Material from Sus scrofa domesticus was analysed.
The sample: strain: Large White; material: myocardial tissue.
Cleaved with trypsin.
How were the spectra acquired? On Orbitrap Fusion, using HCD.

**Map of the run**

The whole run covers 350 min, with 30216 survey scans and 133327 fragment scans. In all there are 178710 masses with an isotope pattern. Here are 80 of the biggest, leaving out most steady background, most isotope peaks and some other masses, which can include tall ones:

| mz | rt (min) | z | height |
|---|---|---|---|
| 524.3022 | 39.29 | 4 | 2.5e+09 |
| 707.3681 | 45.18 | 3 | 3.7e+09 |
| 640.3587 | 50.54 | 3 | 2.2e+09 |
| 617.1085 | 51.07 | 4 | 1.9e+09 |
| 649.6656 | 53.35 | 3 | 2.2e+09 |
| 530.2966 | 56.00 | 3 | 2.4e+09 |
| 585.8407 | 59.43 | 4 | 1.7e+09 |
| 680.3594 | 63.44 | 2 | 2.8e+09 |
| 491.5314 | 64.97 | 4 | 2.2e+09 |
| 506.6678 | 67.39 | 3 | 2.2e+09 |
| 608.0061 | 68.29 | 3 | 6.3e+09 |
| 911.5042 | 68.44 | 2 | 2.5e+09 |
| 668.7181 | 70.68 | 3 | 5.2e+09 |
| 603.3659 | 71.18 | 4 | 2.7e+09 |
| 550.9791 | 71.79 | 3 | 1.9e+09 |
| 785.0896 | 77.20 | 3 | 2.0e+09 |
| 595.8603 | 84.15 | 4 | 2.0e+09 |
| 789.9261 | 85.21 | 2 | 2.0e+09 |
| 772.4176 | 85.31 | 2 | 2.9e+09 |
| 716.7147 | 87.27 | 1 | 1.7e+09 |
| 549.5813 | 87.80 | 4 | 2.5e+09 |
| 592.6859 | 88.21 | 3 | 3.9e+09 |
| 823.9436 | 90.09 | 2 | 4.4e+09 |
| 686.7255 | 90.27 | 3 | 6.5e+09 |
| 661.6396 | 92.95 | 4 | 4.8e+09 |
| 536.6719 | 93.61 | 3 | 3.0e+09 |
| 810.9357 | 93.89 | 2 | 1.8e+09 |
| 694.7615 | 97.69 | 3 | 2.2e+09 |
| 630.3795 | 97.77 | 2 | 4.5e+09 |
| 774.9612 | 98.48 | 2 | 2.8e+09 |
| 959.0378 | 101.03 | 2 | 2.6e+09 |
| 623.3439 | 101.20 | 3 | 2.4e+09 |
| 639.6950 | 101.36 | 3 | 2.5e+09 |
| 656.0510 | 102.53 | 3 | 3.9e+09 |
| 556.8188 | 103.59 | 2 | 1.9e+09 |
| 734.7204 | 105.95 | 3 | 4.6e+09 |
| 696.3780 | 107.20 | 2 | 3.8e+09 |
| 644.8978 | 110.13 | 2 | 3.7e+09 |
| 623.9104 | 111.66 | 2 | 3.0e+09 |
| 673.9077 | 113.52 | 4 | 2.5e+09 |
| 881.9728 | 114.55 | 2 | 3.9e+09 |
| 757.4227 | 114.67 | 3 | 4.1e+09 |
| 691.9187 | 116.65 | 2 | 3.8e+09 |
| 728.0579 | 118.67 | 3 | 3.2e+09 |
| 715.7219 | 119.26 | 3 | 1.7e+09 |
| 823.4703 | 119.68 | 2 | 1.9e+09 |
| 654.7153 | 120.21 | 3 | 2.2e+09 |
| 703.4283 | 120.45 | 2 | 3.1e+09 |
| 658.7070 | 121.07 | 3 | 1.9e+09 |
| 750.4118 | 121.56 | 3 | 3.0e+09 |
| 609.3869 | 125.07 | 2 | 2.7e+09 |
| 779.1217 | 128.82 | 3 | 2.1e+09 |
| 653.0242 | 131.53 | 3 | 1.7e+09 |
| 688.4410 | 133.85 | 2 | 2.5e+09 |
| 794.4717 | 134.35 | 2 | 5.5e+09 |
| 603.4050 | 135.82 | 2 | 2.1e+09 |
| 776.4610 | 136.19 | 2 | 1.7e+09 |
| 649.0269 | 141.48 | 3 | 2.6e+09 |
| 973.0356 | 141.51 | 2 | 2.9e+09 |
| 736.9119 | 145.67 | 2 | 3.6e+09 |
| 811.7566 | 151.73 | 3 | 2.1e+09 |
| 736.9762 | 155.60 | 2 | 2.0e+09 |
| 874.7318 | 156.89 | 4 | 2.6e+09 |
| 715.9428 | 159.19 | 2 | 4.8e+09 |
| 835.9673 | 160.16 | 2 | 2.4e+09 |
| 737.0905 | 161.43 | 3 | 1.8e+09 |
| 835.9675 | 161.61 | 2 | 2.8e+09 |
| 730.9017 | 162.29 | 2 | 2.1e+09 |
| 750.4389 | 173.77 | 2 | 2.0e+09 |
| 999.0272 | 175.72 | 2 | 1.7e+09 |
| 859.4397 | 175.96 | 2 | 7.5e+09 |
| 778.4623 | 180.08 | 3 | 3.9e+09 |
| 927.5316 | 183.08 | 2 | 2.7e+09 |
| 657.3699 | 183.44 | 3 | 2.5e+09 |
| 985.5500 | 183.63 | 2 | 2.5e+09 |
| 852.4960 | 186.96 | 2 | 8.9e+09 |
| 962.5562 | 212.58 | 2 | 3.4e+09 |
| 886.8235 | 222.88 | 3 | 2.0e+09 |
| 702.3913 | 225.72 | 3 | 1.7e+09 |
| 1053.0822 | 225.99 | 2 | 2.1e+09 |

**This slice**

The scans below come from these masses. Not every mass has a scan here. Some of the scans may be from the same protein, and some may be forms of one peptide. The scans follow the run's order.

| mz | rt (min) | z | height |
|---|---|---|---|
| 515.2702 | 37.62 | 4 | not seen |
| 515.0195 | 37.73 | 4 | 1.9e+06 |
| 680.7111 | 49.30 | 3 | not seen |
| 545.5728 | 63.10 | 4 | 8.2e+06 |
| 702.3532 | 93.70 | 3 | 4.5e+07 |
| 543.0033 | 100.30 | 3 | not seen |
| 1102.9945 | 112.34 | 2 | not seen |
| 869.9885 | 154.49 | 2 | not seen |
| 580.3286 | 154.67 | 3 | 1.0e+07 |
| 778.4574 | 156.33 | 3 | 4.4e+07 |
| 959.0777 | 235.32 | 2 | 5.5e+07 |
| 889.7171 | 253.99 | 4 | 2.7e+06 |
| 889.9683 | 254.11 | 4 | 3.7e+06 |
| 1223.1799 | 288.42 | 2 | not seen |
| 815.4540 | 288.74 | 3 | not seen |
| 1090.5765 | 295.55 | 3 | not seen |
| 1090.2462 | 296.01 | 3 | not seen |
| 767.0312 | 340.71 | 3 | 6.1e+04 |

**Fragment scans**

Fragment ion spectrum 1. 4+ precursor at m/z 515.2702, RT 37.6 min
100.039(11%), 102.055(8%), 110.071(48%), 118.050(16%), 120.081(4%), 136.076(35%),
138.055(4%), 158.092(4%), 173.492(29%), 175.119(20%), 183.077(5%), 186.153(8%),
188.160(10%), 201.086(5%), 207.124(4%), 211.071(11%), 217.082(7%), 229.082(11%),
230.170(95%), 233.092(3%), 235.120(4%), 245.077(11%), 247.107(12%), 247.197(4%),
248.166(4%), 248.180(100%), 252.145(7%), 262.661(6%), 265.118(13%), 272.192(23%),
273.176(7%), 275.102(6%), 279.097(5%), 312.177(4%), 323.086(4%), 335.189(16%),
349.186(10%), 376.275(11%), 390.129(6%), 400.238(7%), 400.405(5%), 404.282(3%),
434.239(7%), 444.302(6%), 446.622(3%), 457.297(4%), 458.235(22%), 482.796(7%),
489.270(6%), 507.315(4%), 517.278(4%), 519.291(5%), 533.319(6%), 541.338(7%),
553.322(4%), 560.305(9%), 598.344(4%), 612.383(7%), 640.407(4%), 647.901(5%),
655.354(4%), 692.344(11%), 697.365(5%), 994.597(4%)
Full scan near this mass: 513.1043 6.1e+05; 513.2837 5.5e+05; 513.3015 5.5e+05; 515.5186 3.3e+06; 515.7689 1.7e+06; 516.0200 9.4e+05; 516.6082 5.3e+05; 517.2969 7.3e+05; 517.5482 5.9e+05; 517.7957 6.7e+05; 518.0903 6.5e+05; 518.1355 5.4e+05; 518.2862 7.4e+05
Fragment ions:
- whole tag, 230.170
- imm. H, 110.071
- y_4, 458.235
- y_1, 175.119
- y_6, 692.344
- b_4++, 349.186
- b_3, 560.305
- imm. E, 102.055
- b_6++, 434.239
- b_2, 489.270
- b_4, 697.365
- b_8++, 519.291
- y_1-NH3, 158.092
Candidate: (tmt)-VC(cam)AHLGLGAQEPHPGER via the M+1 peak (99%)
Protein: Nicotinate phosphoribosyltransferase (NAPRT, A0A8D1GQD1)

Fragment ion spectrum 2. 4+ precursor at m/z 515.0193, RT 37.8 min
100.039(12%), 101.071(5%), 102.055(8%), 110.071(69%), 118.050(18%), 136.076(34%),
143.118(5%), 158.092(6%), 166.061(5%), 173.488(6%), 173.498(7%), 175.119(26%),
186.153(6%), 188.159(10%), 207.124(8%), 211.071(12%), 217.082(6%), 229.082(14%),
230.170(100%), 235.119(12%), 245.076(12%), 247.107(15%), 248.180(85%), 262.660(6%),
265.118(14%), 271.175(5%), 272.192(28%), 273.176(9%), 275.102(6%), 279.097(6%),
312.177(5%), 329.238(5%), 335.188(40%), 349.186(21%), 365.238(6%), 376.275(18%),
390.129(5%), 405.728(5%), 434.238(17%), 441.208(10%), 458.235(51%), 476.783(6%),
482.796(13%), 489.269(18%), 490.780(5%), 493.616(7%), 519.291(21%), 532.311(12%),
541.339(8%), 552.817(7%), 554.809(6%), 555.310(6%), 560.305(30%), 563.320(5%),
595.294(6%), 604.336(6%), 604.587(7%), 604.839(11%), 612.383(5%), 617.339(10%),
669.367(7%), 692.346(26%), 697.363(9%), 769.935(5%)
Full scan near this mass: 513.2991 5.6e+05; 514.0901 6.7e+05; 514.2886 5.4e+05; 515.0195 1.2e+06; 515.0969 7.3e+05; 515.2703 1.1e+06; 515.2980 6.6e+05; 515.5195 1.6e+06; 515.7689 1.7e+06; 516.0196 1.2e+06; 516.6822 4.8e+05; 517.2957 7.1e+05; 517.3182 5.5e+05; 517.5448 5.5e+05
Fragment ions:
- whole tag, 230.170
- imm. H, 110.071
- y_4, 458.235
- b_3, 560.305
- y_1, 175.119
- y_6, 692.346
- b_4++, 349.186
- b_8++, 519.291
- b_2, 489.269
- b_6++, 434.238
- a_3, 532.311
- y_4-NH3, 441.208
- b_4, 697.363
- imm. E, 102.055
- a_4, 669.367
- y_1-NH3, 158.092
- b_9++ M+1, 555.310
- b_9++, 554.809
- y_5, 595.294
- b_1, 329.238
- b_5++, 405.728
- imm. Q, 101.071
- b_7++, 490.780
Candidate: (tmt)-VC(cam)AHLGLGAQEPHPGER (99%)
Protein: Nicotinate phosphoribosyltransferase (NAPRT, A0A8D1GQD1)

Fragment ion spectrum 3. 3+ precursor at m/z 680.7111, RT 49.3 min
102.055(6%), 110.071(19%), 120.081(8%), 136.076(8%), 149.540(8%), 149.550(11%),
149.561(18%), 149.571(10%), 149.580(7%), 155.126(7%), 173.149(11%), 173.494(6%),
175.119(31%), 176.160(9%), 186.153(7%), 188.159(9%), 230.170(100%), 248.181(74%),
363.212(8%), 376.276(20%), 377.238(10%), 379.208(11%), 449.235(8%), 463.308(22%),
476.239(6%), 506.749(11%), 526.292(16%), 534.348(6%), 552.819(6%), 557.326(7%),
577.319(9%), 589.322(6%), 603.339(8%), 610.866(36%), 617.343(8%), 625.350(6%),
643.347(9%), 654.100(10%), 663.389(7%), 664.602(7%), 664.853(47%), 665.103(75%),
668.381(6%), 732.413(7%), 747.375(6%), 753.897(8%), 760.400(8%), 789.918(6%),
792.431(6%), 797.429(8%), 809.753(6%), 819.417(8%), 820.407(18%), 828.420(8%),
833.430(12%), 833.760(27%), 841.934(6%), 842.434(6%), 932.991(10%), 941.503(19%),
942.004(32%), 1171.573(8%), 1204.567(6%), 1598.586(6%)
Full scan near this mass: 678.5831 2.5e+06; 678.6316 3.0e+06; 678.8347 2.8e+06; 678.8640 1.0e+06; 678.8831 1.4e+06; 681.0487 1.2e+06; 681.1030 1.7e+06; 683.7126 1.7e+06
Fragment ions:
- whole tag, 230.170
- y_7++, 610.866
- y_2, 463.308
- y_1, 376.276
- b_5, 820.407
- b_1, 377.238
- b_3, 577.319
- b_9++, 753.897
- imm. F, 120.081
- y_4, 663.389
- y_9++, 732.413
- y_8++, 668.381
- y_3, 534.348
- y_5, 792.431
- imm. E, 102.055
Candidate: (tmt)-FAEQDAK(tmt)EEASK(tmt) (99%)
Protein: peptidylprolyl isomerase (FKBP5, A0A4X1SXB9)

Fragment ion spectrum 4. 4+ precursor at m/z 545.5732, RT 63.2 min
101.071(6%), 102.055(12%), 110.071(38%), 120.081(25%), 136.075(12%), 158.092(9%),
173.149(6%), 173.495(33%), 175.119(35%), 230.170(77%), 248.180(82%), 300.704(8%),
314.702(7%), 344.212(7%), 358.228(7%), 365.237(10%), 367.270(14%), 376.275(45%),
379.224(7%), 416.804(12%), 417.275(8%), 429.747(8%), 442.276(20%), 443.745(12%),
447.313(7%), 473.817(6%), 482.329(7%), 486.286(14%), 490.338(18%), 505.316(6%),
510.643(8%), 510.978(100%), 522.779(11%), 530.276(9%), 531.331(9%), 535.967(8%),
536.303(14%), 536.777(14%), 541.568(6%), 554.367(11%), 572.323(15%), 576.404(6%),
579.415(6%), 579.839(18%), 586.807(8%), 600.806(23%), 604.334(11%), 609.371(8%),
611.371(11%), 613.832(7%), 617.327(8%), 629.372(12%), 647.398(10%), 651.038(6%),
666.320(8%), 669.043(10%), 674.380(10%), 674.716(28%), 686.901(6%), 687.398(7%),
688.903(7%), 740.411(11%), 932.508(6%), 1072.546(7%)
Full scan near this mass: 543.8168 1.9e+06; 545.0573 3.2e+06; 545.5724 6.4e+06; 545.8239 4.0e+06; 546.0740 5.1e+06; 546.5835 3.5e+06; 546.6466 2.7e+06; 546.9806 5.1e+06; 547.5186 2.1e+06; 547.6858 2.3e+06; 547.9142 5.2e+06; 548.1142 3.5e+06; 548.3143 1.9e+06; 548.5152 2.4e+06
Fragment ions:
- whole tag, 230.170
- y_1, 376.275
- imm. F, 120.081
- b_8++, 600.806
- y_4++, 490.338
- b_7++, 536.777
- y_2++, 367.270
- y_3++, 416.804
- imm. E, 102.055
- b_5++, 443.745
- b_3-NH3, 611.371
- y_5++, 554.367
- b_4-NH3, 740.411
- y_7++, 647.398
- b_7, 1072.546
- b_3++, 314.702
- b_2-NH3, 482.329
- b_4++, 379.224
- imm. Q, 101.071
Candidate: (tmt)-RLEEEGEQFVK(tmt)K(tmt) (99%)
Protein: Sterol carrier protein 2 (ZYG11B, A0A8D1AFX8)

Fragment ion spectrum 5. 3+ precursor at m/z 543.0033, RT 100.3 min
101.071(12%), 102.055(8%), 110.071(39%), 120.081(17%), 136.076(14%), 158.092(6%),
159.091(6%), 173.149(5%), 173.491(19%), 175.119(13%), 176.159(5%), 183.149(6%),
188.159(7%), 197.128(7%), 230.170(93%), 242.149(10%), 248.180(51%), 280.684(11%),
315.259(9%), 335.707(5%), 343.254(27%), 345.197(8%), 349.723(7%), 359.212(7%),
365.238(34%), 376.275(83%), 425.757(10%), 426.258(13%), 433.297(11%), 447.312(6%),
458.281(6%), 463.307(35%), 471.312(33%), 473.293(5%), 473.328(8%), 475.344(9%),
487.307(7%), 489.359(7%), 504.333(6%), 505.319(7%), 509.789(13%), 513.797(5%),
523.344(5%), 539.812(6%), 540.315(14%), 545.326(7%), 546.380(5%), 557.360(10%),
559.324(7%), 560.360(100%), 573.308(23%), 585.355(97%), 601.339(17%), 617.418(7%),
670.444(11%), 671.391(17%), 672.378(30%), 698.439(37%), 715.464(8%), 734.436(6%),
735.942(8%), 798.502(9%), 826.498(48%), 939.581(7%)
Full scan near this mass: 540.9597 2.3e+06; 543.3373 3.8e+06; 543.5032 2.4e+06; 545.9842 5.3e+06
Fragment ions:
- y_3, 560.360
- b_3, 585.355
- whole tag, 230.170
- y_1, 376.275
- b_5, 826.498
- b_4, 698.439
- y_2, 463.307
- b_2, 471.312
- b_1, 343.254
- y_4-NH3, 671.391
- imm. Q, 101.071
- y_3++, 280.684
- a_4, 670.444
- int. LQ, 242.149
- a_3, 557.360
- a_5, 798.502
- a_1, 315.259
- b_6, 939.581
- y_4-H2O++, 335.707
Candidate: (tmt)-LQNLQLQPSK(tmt) (99%)
Protein: Sterol carrier protein 2 (ZYG11B, A0A8D1AFX8)

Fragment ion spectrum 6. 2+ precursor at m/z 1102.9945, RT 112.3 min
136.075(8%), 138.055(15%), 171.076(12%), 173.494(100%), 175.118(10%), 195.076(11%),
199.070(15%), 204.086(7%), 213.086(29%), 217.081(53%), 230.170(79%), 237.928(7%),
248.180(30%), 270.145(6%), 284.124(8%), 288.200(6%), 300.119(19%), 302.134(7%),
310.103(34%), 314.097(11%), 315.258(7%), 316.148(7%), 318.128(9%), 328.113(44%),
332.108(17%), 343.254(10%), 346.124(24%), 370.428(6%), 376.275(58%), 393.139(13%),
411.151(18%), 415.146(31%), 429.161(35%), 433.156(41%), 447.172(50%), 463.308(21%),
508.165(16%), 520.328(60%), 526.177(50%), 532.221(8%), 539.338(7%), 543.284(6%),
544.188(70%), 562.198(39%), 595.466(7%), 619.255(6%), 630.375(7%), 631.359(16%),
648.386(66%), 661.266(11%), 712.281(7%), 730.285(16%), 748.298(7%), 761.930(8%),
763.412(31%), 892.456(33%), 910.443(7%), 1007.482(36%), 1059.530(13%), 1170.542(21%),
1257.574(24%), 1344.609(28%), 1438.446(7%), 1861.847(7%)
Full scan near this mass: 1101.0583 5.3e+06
Fragment ions:
- whole tag, 230.170
- b_5-H2O, 544.188
- y_4, 648.386
- y_3, 520.328
- y_1, 376.275
- int. TD, 217.081
- b_4, 447.172
- b_3-H2O, 328.113
- int. TDTD, 433.156
- b_5, 562.198
- y_7, 1007.482
- b_4-H2O, 429.161
- y_6, 892.456
- y_5, 763.412
- b_2-H2O, 213.086
- y_10, 1344.609
- y_9, 1257.574
- b_3, 346.124
- y_2, 463.308
- y_8, 1170.542
- int. DTD, 332.108
- y_4-NH3, 631.359
- b_7-H2O, 730.285
- int. TD-H2O, 199.070
- int. DTD-H2O, 314.097
- b_6, 661.266
- a_3, 318.128
- imm. Y, 136.075
- int. DVS-H2O, 284.124
- b_7, 748.298
- y_4-H2O, 630.375
- int. TDV, 316.148
- int. DVS, 302.134
Candidate: (ac)-STDTDVSLSSYDEDQGSK(tmt) (99%)
Protein: HIG1 hypoxia inducible domain family member 1A (HIGD1A, A0A8D0W5D7)

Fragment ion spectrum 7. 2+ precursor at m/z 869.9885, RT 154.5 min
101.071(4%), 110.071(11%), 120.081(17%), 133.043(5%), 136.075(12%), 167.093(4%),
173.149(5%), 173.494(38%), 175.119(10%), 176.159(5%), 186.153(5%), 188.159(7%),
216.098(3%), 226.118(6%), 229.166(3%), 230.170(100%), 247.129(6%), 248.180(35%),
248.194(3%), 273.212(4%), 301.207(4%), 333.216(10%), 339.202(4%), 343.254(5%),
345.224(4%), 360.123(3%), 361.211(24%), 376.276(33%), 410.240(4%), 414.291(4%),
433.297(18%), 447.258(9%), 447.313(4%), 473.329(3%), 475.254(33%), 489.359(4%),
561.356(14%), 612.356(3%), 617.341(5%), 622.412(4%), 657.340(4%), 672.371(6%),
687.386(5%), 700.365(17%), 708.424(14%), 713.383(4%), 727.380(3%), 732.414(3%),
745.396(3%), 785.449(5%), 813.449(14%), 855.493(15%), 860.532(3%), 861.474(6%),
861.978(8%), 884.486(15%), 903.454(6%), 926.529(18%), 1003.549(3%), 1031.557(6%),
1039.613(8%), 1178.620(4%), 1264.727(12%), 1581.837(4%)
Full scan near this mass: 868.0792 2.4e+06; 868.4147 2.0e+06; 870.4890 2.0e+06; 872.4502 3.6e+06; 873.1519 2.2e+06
Fragment ions:
- whole tag, 230.170
- y_1, 376.276
- b_2, 475.254
- b_1, 361.211
- y_2, 433.297
- y_6, 926.529
- b_4, 700.365
- imm. F, 120.081
- b_6, 884.486
- y_5, 855.493
- y_4, 708.424
- y_3, 561.356
- b_5, 813.449
- y_9, 1264.727
- a_1, 333.216
- a_2, 447.258
- precursor-NH3++ M+1, 861.978
- y_7, 1039.613
- int. PQ, 226.118
- precursor-NH3++, 861.474
- a_4, 672.371
- b_7, 1031.557
- a_5, 785.449
- int. PQL, 339.202
- b_8, 1178.620
- imm. Q, 101.071
- int. PQLA, 410.240
Candidate: (tmt)-MNPQLAFFQGK(tmt) (99%)
Protein: Sterol carrier protein 2 (ZYG11B, A0A8D1AFX8)

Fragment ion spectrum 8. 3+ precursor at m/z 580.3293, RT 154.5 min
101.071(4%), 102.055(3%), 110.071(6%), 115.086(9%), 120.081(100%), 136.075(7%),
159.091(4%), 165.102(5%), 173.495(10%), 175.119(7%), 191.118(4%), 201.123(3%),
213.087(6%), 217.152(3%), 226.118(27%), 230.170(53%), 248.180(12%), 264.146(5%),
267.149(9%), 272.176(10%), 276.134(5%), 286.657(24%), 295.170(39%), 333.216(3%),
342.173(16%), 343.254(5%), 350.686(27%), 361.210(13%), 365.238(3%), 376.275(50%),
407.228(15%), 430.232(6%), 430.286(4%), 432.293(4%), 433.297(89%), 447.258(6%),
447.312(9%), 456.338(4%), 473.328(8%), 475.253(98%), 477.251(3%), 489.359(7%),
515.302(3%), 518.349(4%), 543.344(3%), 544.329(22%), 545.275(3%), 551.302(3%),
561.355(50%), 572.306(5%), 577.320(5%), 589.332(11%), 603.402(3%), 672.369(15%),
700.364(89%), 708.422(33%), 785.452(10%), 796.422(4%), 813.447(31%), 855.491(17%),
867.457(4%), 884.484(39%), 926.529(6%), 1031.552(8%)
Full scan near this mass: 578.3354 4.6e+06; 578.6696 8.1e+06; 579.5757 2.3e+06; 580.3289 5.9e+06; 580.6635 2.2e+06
The same neutral mass as scan 7, at another charge and at about the same time. Recurring here: scan 7's b_6, b_7, y_1, y_2, y_3, y_4, y_5 and y_6.
Fragment ions:
- imm. F, 120.081
- b_2, 475.253
- b_4, 700.364
- y_2, 433.297
- whole tag, 230.170
- y_3, 561.355
- y_1, 376.275
- b_6, 884.484
- y_4, 708.422
- b_5, 813.447
- int. PQ, 226.118
- y_3-NH3, 544.329
- y_5, 855.491
- a_4, 672.369
- b_1, 361.210
- a_5, 785.452
- b_7, 1031.552
- y_6, 926.529
- a_2, 447.258
- int. FQ, 276.134
- b_3, 572.306
- imm. Q, 101.071
- b_5-NH3, 796.422
- b_6-NH3, 867.457
- y_2++, 217.152
- y_3-H2O, 543.344
- a_1, 333.216
Candidate: (tmt)-MNPQLAFFQGK(tmt) (99%)
Protein: Sterol carrier protein 2 (ZYG11B, A0A8D1AFX8)

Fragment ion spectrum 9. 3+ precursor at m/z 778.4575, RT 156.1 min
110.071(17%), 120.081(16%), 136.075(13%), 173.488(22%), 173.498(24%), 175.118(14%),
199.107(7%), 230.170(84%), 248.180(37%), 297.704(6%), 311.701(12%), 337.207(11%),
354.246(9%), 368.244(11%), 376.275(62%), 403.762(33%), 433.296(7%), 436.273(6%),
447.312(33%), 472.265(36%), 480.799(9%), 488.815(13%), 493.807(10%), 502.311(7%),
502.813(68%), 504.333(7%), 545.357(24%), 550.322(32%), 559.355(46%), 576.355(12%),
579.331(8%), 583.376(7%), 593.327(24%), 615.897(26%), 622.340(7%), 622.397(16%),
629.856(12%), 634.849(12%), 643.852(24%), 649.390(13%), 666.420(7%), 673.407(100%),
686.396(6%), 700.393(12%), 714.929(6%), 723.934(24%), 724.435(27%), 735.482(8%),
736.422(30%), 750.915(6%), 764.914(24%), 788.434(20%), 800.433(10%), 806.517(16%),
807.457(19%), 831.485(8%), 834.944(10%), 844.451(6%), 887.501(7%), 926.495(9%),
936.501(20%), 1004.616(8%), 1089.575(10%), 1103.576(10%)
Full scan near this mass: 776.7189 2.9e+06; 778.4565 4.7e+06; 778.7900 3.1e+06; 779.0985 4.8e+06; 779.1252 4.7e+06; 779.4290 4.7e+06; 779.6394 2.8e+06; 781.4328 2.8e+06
Fragment ions: -
Candidate: no peptide assigned

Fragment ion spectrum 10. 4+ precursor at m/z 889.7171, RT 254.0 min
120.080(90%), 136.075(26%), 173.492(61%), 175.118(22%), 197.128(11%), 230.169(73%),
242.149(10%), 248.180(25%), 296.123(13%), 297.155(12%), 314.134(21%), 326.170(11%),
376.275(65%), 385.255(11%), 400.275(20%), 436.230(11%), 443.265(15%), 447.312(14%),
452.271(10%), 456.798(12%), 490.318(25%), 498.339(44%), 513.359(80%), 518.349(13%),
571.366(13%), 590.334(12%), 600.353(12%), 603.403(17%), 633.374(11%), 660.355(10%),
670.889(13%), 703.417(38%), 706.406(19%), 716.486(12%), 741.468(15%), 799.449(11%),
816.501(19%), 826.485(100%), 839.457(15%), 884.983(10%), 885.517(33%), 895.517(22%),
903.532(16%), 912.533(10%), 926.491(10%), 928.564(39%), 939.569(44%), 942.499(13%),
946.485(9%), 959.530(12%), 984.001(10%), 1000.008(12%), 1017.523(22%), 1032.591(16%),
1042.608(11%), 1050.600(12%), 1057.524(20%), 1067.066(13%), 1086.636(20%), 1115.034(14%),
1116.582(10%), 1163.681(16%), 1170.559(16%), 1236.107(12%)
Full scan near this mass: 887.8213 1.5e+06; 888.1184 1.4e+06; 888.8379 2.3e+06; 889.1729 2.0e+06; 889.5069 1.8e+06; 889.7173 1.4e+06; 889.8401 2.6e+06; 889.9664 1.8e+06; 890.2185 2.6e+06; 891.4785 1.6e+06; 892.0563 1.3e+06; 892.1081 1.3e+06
Fragment ions:
- b_6, 826.485
- imm. F, 120.080
- b_3, 513.359
- whole tag, 230.169
- y_4, 498.339
- b_7, 939.569
- y_1, 175.118
- int. PTD, 314.134
- y_17++, 1057.524
- b_8, 1086.636
- b_2, 400.275
- y_11++, 706.406
- y_19-NH3++, 1170.559
- y_7, 839.457
- y_18++, 1115.034
- int. PTD-H2O, 296.123
- y_15++, 942.499
- y_10++, 670.889
- y_16++, 1000.008
- y_9-H2O++, 633.374
- y_3, 385.255
- int. DLP, 326.170
- y_14++, 884.983
- int. LQ, 242.149
- y_8, 926.491
Candidate: (tmt)-GIIPTDLFLQDDDDDELAGK(tmt)SPEDLPLR (99%)
Protein: Wolframin (A0A4X1SKK0)

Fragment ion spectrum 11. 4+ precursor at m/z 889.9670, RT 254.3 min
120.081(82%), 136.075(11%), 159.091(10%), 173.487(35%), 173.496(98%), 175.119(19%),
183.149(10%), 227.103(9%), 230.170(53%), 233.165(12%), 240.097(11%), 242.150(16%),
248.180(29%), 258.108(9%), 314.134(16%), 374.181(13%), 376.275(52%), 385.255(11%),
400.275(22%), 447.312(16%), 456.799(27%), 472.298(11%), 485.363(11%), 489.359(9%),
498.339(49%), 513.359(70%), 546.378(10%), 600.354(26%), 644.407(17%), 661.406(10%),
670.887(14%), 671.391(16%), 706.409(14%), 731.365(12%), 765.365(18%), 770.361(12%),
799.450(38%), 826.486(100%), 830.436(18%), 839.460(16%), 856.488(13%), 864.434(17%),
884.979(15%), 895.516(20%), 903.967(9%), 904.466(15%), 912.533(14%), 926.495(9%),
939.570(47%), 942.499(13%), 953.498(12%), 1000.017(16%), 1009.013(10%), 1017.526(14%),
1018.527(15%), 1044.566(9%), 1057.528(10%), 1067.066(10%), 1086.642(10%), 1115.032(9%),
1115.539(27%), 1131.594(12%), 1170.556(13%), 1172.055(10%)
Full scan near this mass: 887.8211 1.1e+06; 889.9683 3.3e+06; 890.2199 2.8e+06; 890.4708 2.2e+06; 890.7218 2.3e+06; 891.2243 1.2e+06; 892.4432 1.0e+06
Fragment ions:
- b_6, 826.486
- imm. F, 120.081
- b_3, 513.359
- whole tag, 230.170
- y_4, 498.339
- b_7, 939.570
- y_18++ M+1, 1115.539
- b_2, 400.275
- y_1, 175.119
- y_16++, 1000.017
- int. K(tmt)SPE, 671.391
- y_7, 839.460
- int. LAG, 242.150
- int. PTD, 314.134
- y_14++, 884.979
- y_11++, 706.409
- y_10++, 670.887
- y_15++, 942.499
- y_19-NH3++, 1170.556
- y_3, 385.255
- a_3, 485.363
- y_17++, 1057.528
- b_8, 1086.642
- y_8, 926.495
- y_18++, 1115.032
Candidate: (tmt)-GIIPTDLFLQDDDDDELAGK(tmt)SPEDLPLR via the M+1 peak (98%)
Protein: Wolframin (A0A4X1SKK0)

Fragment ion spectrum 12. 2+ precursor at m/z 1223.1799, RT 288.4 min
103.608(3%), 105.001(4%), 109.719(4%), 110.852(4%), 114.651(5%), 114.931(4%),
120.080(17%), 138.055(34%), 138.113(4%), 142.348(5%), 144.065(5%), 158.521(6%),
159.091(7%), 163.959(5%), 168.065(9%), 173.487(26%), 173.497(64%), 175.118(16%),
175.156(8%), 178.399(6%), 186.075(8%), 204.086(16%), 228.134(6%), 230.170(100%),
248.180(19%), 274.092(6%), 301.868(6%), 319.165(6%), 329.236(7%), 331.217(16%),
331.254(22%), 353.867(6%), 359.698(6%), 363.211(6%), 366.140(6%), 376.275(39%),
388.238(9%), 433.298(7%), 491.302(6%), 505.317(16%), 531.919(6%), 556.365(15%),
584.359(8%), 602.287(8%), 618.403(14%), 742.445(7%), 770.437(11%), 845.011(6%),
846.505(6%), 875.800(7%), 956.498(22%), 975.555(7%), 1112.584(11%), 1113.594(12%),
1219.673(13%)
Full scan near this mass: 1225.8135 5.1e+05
Fragment ions:
- whole tag, 230.170
- y_1, 376.275
- b_7, 956.498
- imm. F, 120.080
- y_2, 505.317
- b_1, 331.217
- a_4, 556.365
- y_3, 618.403
- y_8, 1219.673
- b_9 M+1, 1113.594
- b_9, 1112.584
- b_5, 770.437
- b_2, 388.238
- b_4, 584.359
- y_6, 975.555
- imm. W, 159.091
- a_5, 742.445
- y_5, 846.505
Candidate: (tmt)-TGPVWADVGIPFEEVLEK(tmt) via the M+1 peak (99%)
Protein: Wolframin (A0A4X1SKK0)

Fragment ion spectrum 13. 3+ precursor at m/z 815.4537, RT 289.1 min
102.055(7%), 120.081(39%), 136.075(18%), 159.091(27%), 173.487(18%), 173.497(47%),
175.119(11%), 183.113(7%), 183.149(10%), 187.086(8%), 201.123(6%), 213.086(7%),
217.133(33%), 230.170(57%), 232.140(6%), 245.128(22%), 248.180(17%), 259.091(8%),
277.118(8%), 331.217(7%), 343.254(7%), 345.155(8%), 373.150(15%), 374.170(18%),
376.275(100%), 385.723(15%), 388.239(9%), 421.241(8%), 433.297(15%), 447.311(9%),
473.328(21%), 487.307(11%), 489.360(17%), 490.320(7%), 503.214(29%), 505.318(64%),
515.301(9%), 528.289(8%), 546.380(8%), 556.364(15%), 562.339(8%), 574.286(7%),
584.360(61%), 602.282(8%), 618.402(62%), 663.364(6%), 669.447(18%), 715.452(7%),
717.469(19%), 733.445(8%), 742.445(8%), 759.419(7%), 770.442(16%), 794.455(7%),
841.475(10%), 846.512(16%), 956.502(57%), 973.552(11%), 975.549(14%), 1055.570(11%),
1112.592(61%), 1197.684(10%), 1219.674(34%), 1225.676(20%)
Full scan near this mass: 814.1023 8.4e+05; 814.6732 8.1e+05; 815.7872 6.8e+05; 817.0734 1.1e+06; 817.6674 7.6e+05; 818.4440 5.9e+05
Fragment ions:
- y_1, 376.275
- y_2, 505.318
- y_3, 618.402
- b_4, 584.360
- b_9, 1112.592
- b_7, 956.502
- whole tag, 230.170
- imm. F, 120.081
- y_8, 1219.674
- int. PF-CO, 217.133
- int. PFEE, 503.214
- imm. W, 159.091
- int. PF, 245.128
- b_10, 1225.676
- y_4, 717.469
- int. PFE, 374.170
- y_5, 846.512
- b_5, 770.442
- int. WAD, 373.150
- a_4, 556.364
- y_6, 975.549
- y_2-H2O, 487.307
- b_8, 1055.570
- a_10, 1197.684
- b_6, 841.475
- b_2, 388.239
- int. EE, 259.091
- int. FE, 277.118
- int. PFEEV, 602.282
- a_5, 742.445
- b_1, 331.217
- imm. E, 102.055
Candidate: (tmt)-TGPVWADVGIPFEEVLEK(tmt) (99%)
Protein: Wolframin (A0A4X1SKK0)

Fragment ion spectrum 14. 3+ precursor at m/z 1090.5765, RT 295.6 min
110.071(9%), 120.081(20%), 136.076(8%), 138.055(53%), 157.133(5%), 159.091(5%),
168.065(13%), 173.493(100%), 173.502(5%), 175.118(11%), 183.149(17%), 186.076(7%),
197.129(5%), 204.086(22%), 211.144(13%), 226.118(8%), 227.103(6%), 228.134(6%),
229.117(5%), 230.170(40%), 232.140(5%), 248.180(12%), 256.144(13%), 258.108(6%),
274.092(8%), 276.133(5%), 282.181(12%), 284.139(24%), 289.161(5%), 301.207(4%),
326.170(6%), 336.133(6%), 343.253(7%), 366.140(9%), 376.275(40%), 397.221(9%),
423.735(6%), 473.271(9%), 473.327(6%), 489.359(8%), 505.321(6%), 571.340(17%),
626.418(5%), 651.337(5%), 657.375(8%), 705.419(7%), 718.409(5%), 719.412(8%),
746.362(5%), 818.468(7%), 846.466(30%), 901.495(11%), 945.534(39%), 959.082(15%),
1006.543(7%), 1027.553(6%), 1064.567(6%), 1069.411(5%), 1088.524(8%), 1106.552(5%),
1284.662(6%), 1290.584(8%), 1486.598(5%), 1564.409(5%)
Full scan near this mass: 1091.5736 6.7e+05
Fragment ions:
- whole tag, 230.170
- b_7, 945.534
- b_6, 846.466
- imm. F, 120.081
- b_4, 571.340
- y_1, 175.118
- b_5 M+1, 719.412
- y_11, 1290.584
- y_9, 1088.524
- a_6, 818.468
- imm. W, 159.091
- b_5, 718.409
- y_6, 746.362
- b_1, 301.207
Candidate: (tmt)-AAAQFQVPWLASVPIAVSN(deam)NIDEEELAR via the M+1 peak (80%) or (tmt)-AAAQFQVPWLASVPIAVSNNIDEEELAR via the M+2 peak (5%) or another sequence or form (15%)
Protein: Nicotinate phosphoribosyltransferase (NAPRT, A0A8D1GQD1)

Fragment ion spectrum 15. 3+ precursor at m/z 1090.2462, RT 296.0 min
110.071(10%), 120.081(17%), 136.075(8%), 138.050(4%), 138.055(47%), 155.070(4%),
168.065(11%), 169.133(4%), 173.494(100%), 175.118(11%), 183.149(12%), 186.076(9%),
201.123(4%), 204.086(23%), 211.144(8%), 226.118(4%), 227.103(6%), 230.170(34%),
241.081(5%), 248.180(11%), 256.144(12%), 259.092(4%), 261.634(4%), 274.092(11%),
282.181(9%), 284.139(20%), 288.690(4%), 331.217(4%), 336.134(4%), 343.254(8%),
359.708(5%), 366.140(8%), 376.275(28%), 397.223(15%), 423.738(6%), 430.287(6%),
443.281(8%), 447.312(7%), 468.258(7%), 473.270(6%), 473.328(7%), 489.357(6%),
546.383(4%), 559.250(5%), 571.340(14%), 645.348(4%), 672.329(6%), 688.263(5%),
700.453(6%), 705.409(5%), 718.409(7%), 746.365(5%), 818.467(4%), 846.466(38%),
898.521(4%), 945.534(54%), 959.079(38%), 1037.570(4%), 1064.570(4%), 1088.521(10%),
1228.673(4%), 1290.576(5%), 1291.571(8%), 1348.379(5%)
Fragment ions:
- b_7, 945.534
- b_6, 846.466
- whole tag, 230.170
- imm. F, 120.081
- int. PWL, 397.223
- b_4, 571.340
- y_1, 175.118
- y_9, 1088.521
- int. PIA, 282.181
- b_3, 443.281
- b_5, 718.409
- int. PWLA, 468.258
- y_6, 746.365
- a_6, 818.467
- b_9, 1228.673
Candidate: (tmt)-AAAQFQVPWLASVPIAVSNNIDEEELAR via the M+1 peak (75%) or (tmt)-AAAQFQVPWLASVPIAVSN(deam)NIDEEELAR (15%)
Protein: Nicotinate phosphoribosyltransferase (NAPRT, A0A8D1GQD1)

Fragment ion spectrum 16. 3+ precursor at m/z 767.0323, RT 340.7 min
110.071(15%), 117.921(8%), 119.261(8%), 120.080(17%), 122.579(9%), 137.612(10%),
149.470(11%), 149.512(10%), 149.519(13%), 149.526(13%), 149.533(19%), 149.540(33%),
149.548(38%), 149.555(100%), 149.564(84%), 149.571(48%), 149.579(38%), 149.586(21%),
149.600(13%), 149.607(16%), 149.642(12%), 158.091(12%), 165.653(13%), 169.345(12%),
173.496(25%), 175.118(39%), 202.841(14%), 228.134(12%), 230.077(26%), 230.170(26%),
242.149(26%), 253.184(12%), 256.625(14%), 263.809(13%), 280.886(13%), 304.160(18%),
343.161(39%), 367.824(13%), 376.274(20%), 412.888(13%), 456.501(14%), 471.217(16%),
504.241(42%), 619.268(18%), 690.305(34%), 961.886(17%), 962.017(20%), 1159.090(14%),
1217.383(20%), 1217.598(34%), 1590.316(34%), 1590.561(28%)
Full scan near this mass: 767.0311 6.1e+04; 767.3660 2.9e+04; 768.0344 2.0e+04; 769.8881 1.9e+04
Fragment ions: -
Candidate: no peptide assigned

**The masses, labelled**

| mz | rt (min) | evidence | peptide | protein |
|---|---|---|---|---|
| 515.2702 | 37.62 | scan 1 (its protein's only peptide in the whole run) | (tmt)-VC(cam)AHLGLGAQEPHPGER via the M+1 peak | NAPRT (rests on one peptide) |
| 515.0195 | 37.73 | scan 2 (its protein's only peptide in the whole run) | (tmt)-VC(cam)AHLGLGAQEPHPGER | NAPRT (rests on one peptide) |
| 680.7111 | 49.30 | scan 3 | (tmt)-FAEQDAK(tmt)EEASK(tmt) | FKBP5 |
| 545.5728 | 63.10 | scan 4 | (tmt)-RLEEEGEQFVK(tmt)K(tmt) | ZYG11B |
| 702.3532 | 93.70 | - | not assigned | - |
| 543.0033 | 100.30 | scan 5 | (tmt)-LQNLQLQPSK(tmt) | ZYG11B |
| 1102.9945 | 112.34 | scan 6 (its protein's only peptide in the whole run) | (ac)-STDTDVSLSSYDEDQGSK(tmt) | HIGD1A (rests on one peptide) |
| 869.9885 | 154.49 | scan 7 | (tmt)-MNPQLAFFQGK(tmt) | ZYG11B |
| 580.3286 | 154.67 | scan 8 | (tmt)-MNPQLAFFQGK(tmt) | ZYG11B |
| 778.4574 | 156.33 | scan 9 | not assigned | - |
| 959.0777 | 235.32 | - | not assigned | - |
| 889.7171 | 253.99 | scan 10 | (tmt)-GIIPTDLFLQDDDDDELAGK(tmt)SPEDLPLR | Wolframin (A0A4X1SKK0) |
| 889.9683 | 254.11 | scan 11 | (tmt)-GIIPTDLFLQDDDDDELAGK(tmt)SPEDLPLR via the M+1 peak | Wolframin (A0A4X1SKK0) |
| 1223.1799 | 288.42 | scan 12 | (tmt)-TGPVWADVGIPFEEVLEK(tmt) via the M+1 peak | Wolframin (A0A4X1SKK0) |
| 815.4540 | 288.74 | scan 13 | (tmt)-TGPVWADVGIPFEEVLEK(tmt) | Wolframin (A0A4X1SKK0) |
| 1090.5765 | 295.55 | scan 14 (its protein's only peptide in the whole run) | (tmt)-AAAQFQVPWLASVPIAVSN(deam)NIDEEELAR via the M+1 peak (uncertain) | NAPRT (rests on one peptide) |
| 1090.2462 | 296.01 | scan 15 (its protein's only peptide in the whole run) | (tmt)-AAAQFQVPWLASVPIAVSNNIDEEELAR via the M+1 peak (uncertain) | NAPRT (rests on one peptide) |
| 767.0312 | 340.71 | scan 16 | not assigned | - |

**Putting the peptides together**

- Scans 1, 2, 14 and 15: 2 peptides of Nicotinate phosphoribosyltransferase (NAPRT, A0A8D1GQD1). These scans cover residues 456-472 and 541-568 of its 741 residues.
- Scans 4, 5, 7 and 8: 3 peptides of Sterol carrier protein 2 (ZYG11B, A0A8D1AFX8). These scans cover residues 673-684, 742-752 and 765-774 of its 777 residues.
- Scans 10, 11, 12 and 13: 2 peptides of Wolframin (A0A4X1SKK0). These scans cover residues 115-132 and 295-322 of its 926 residues.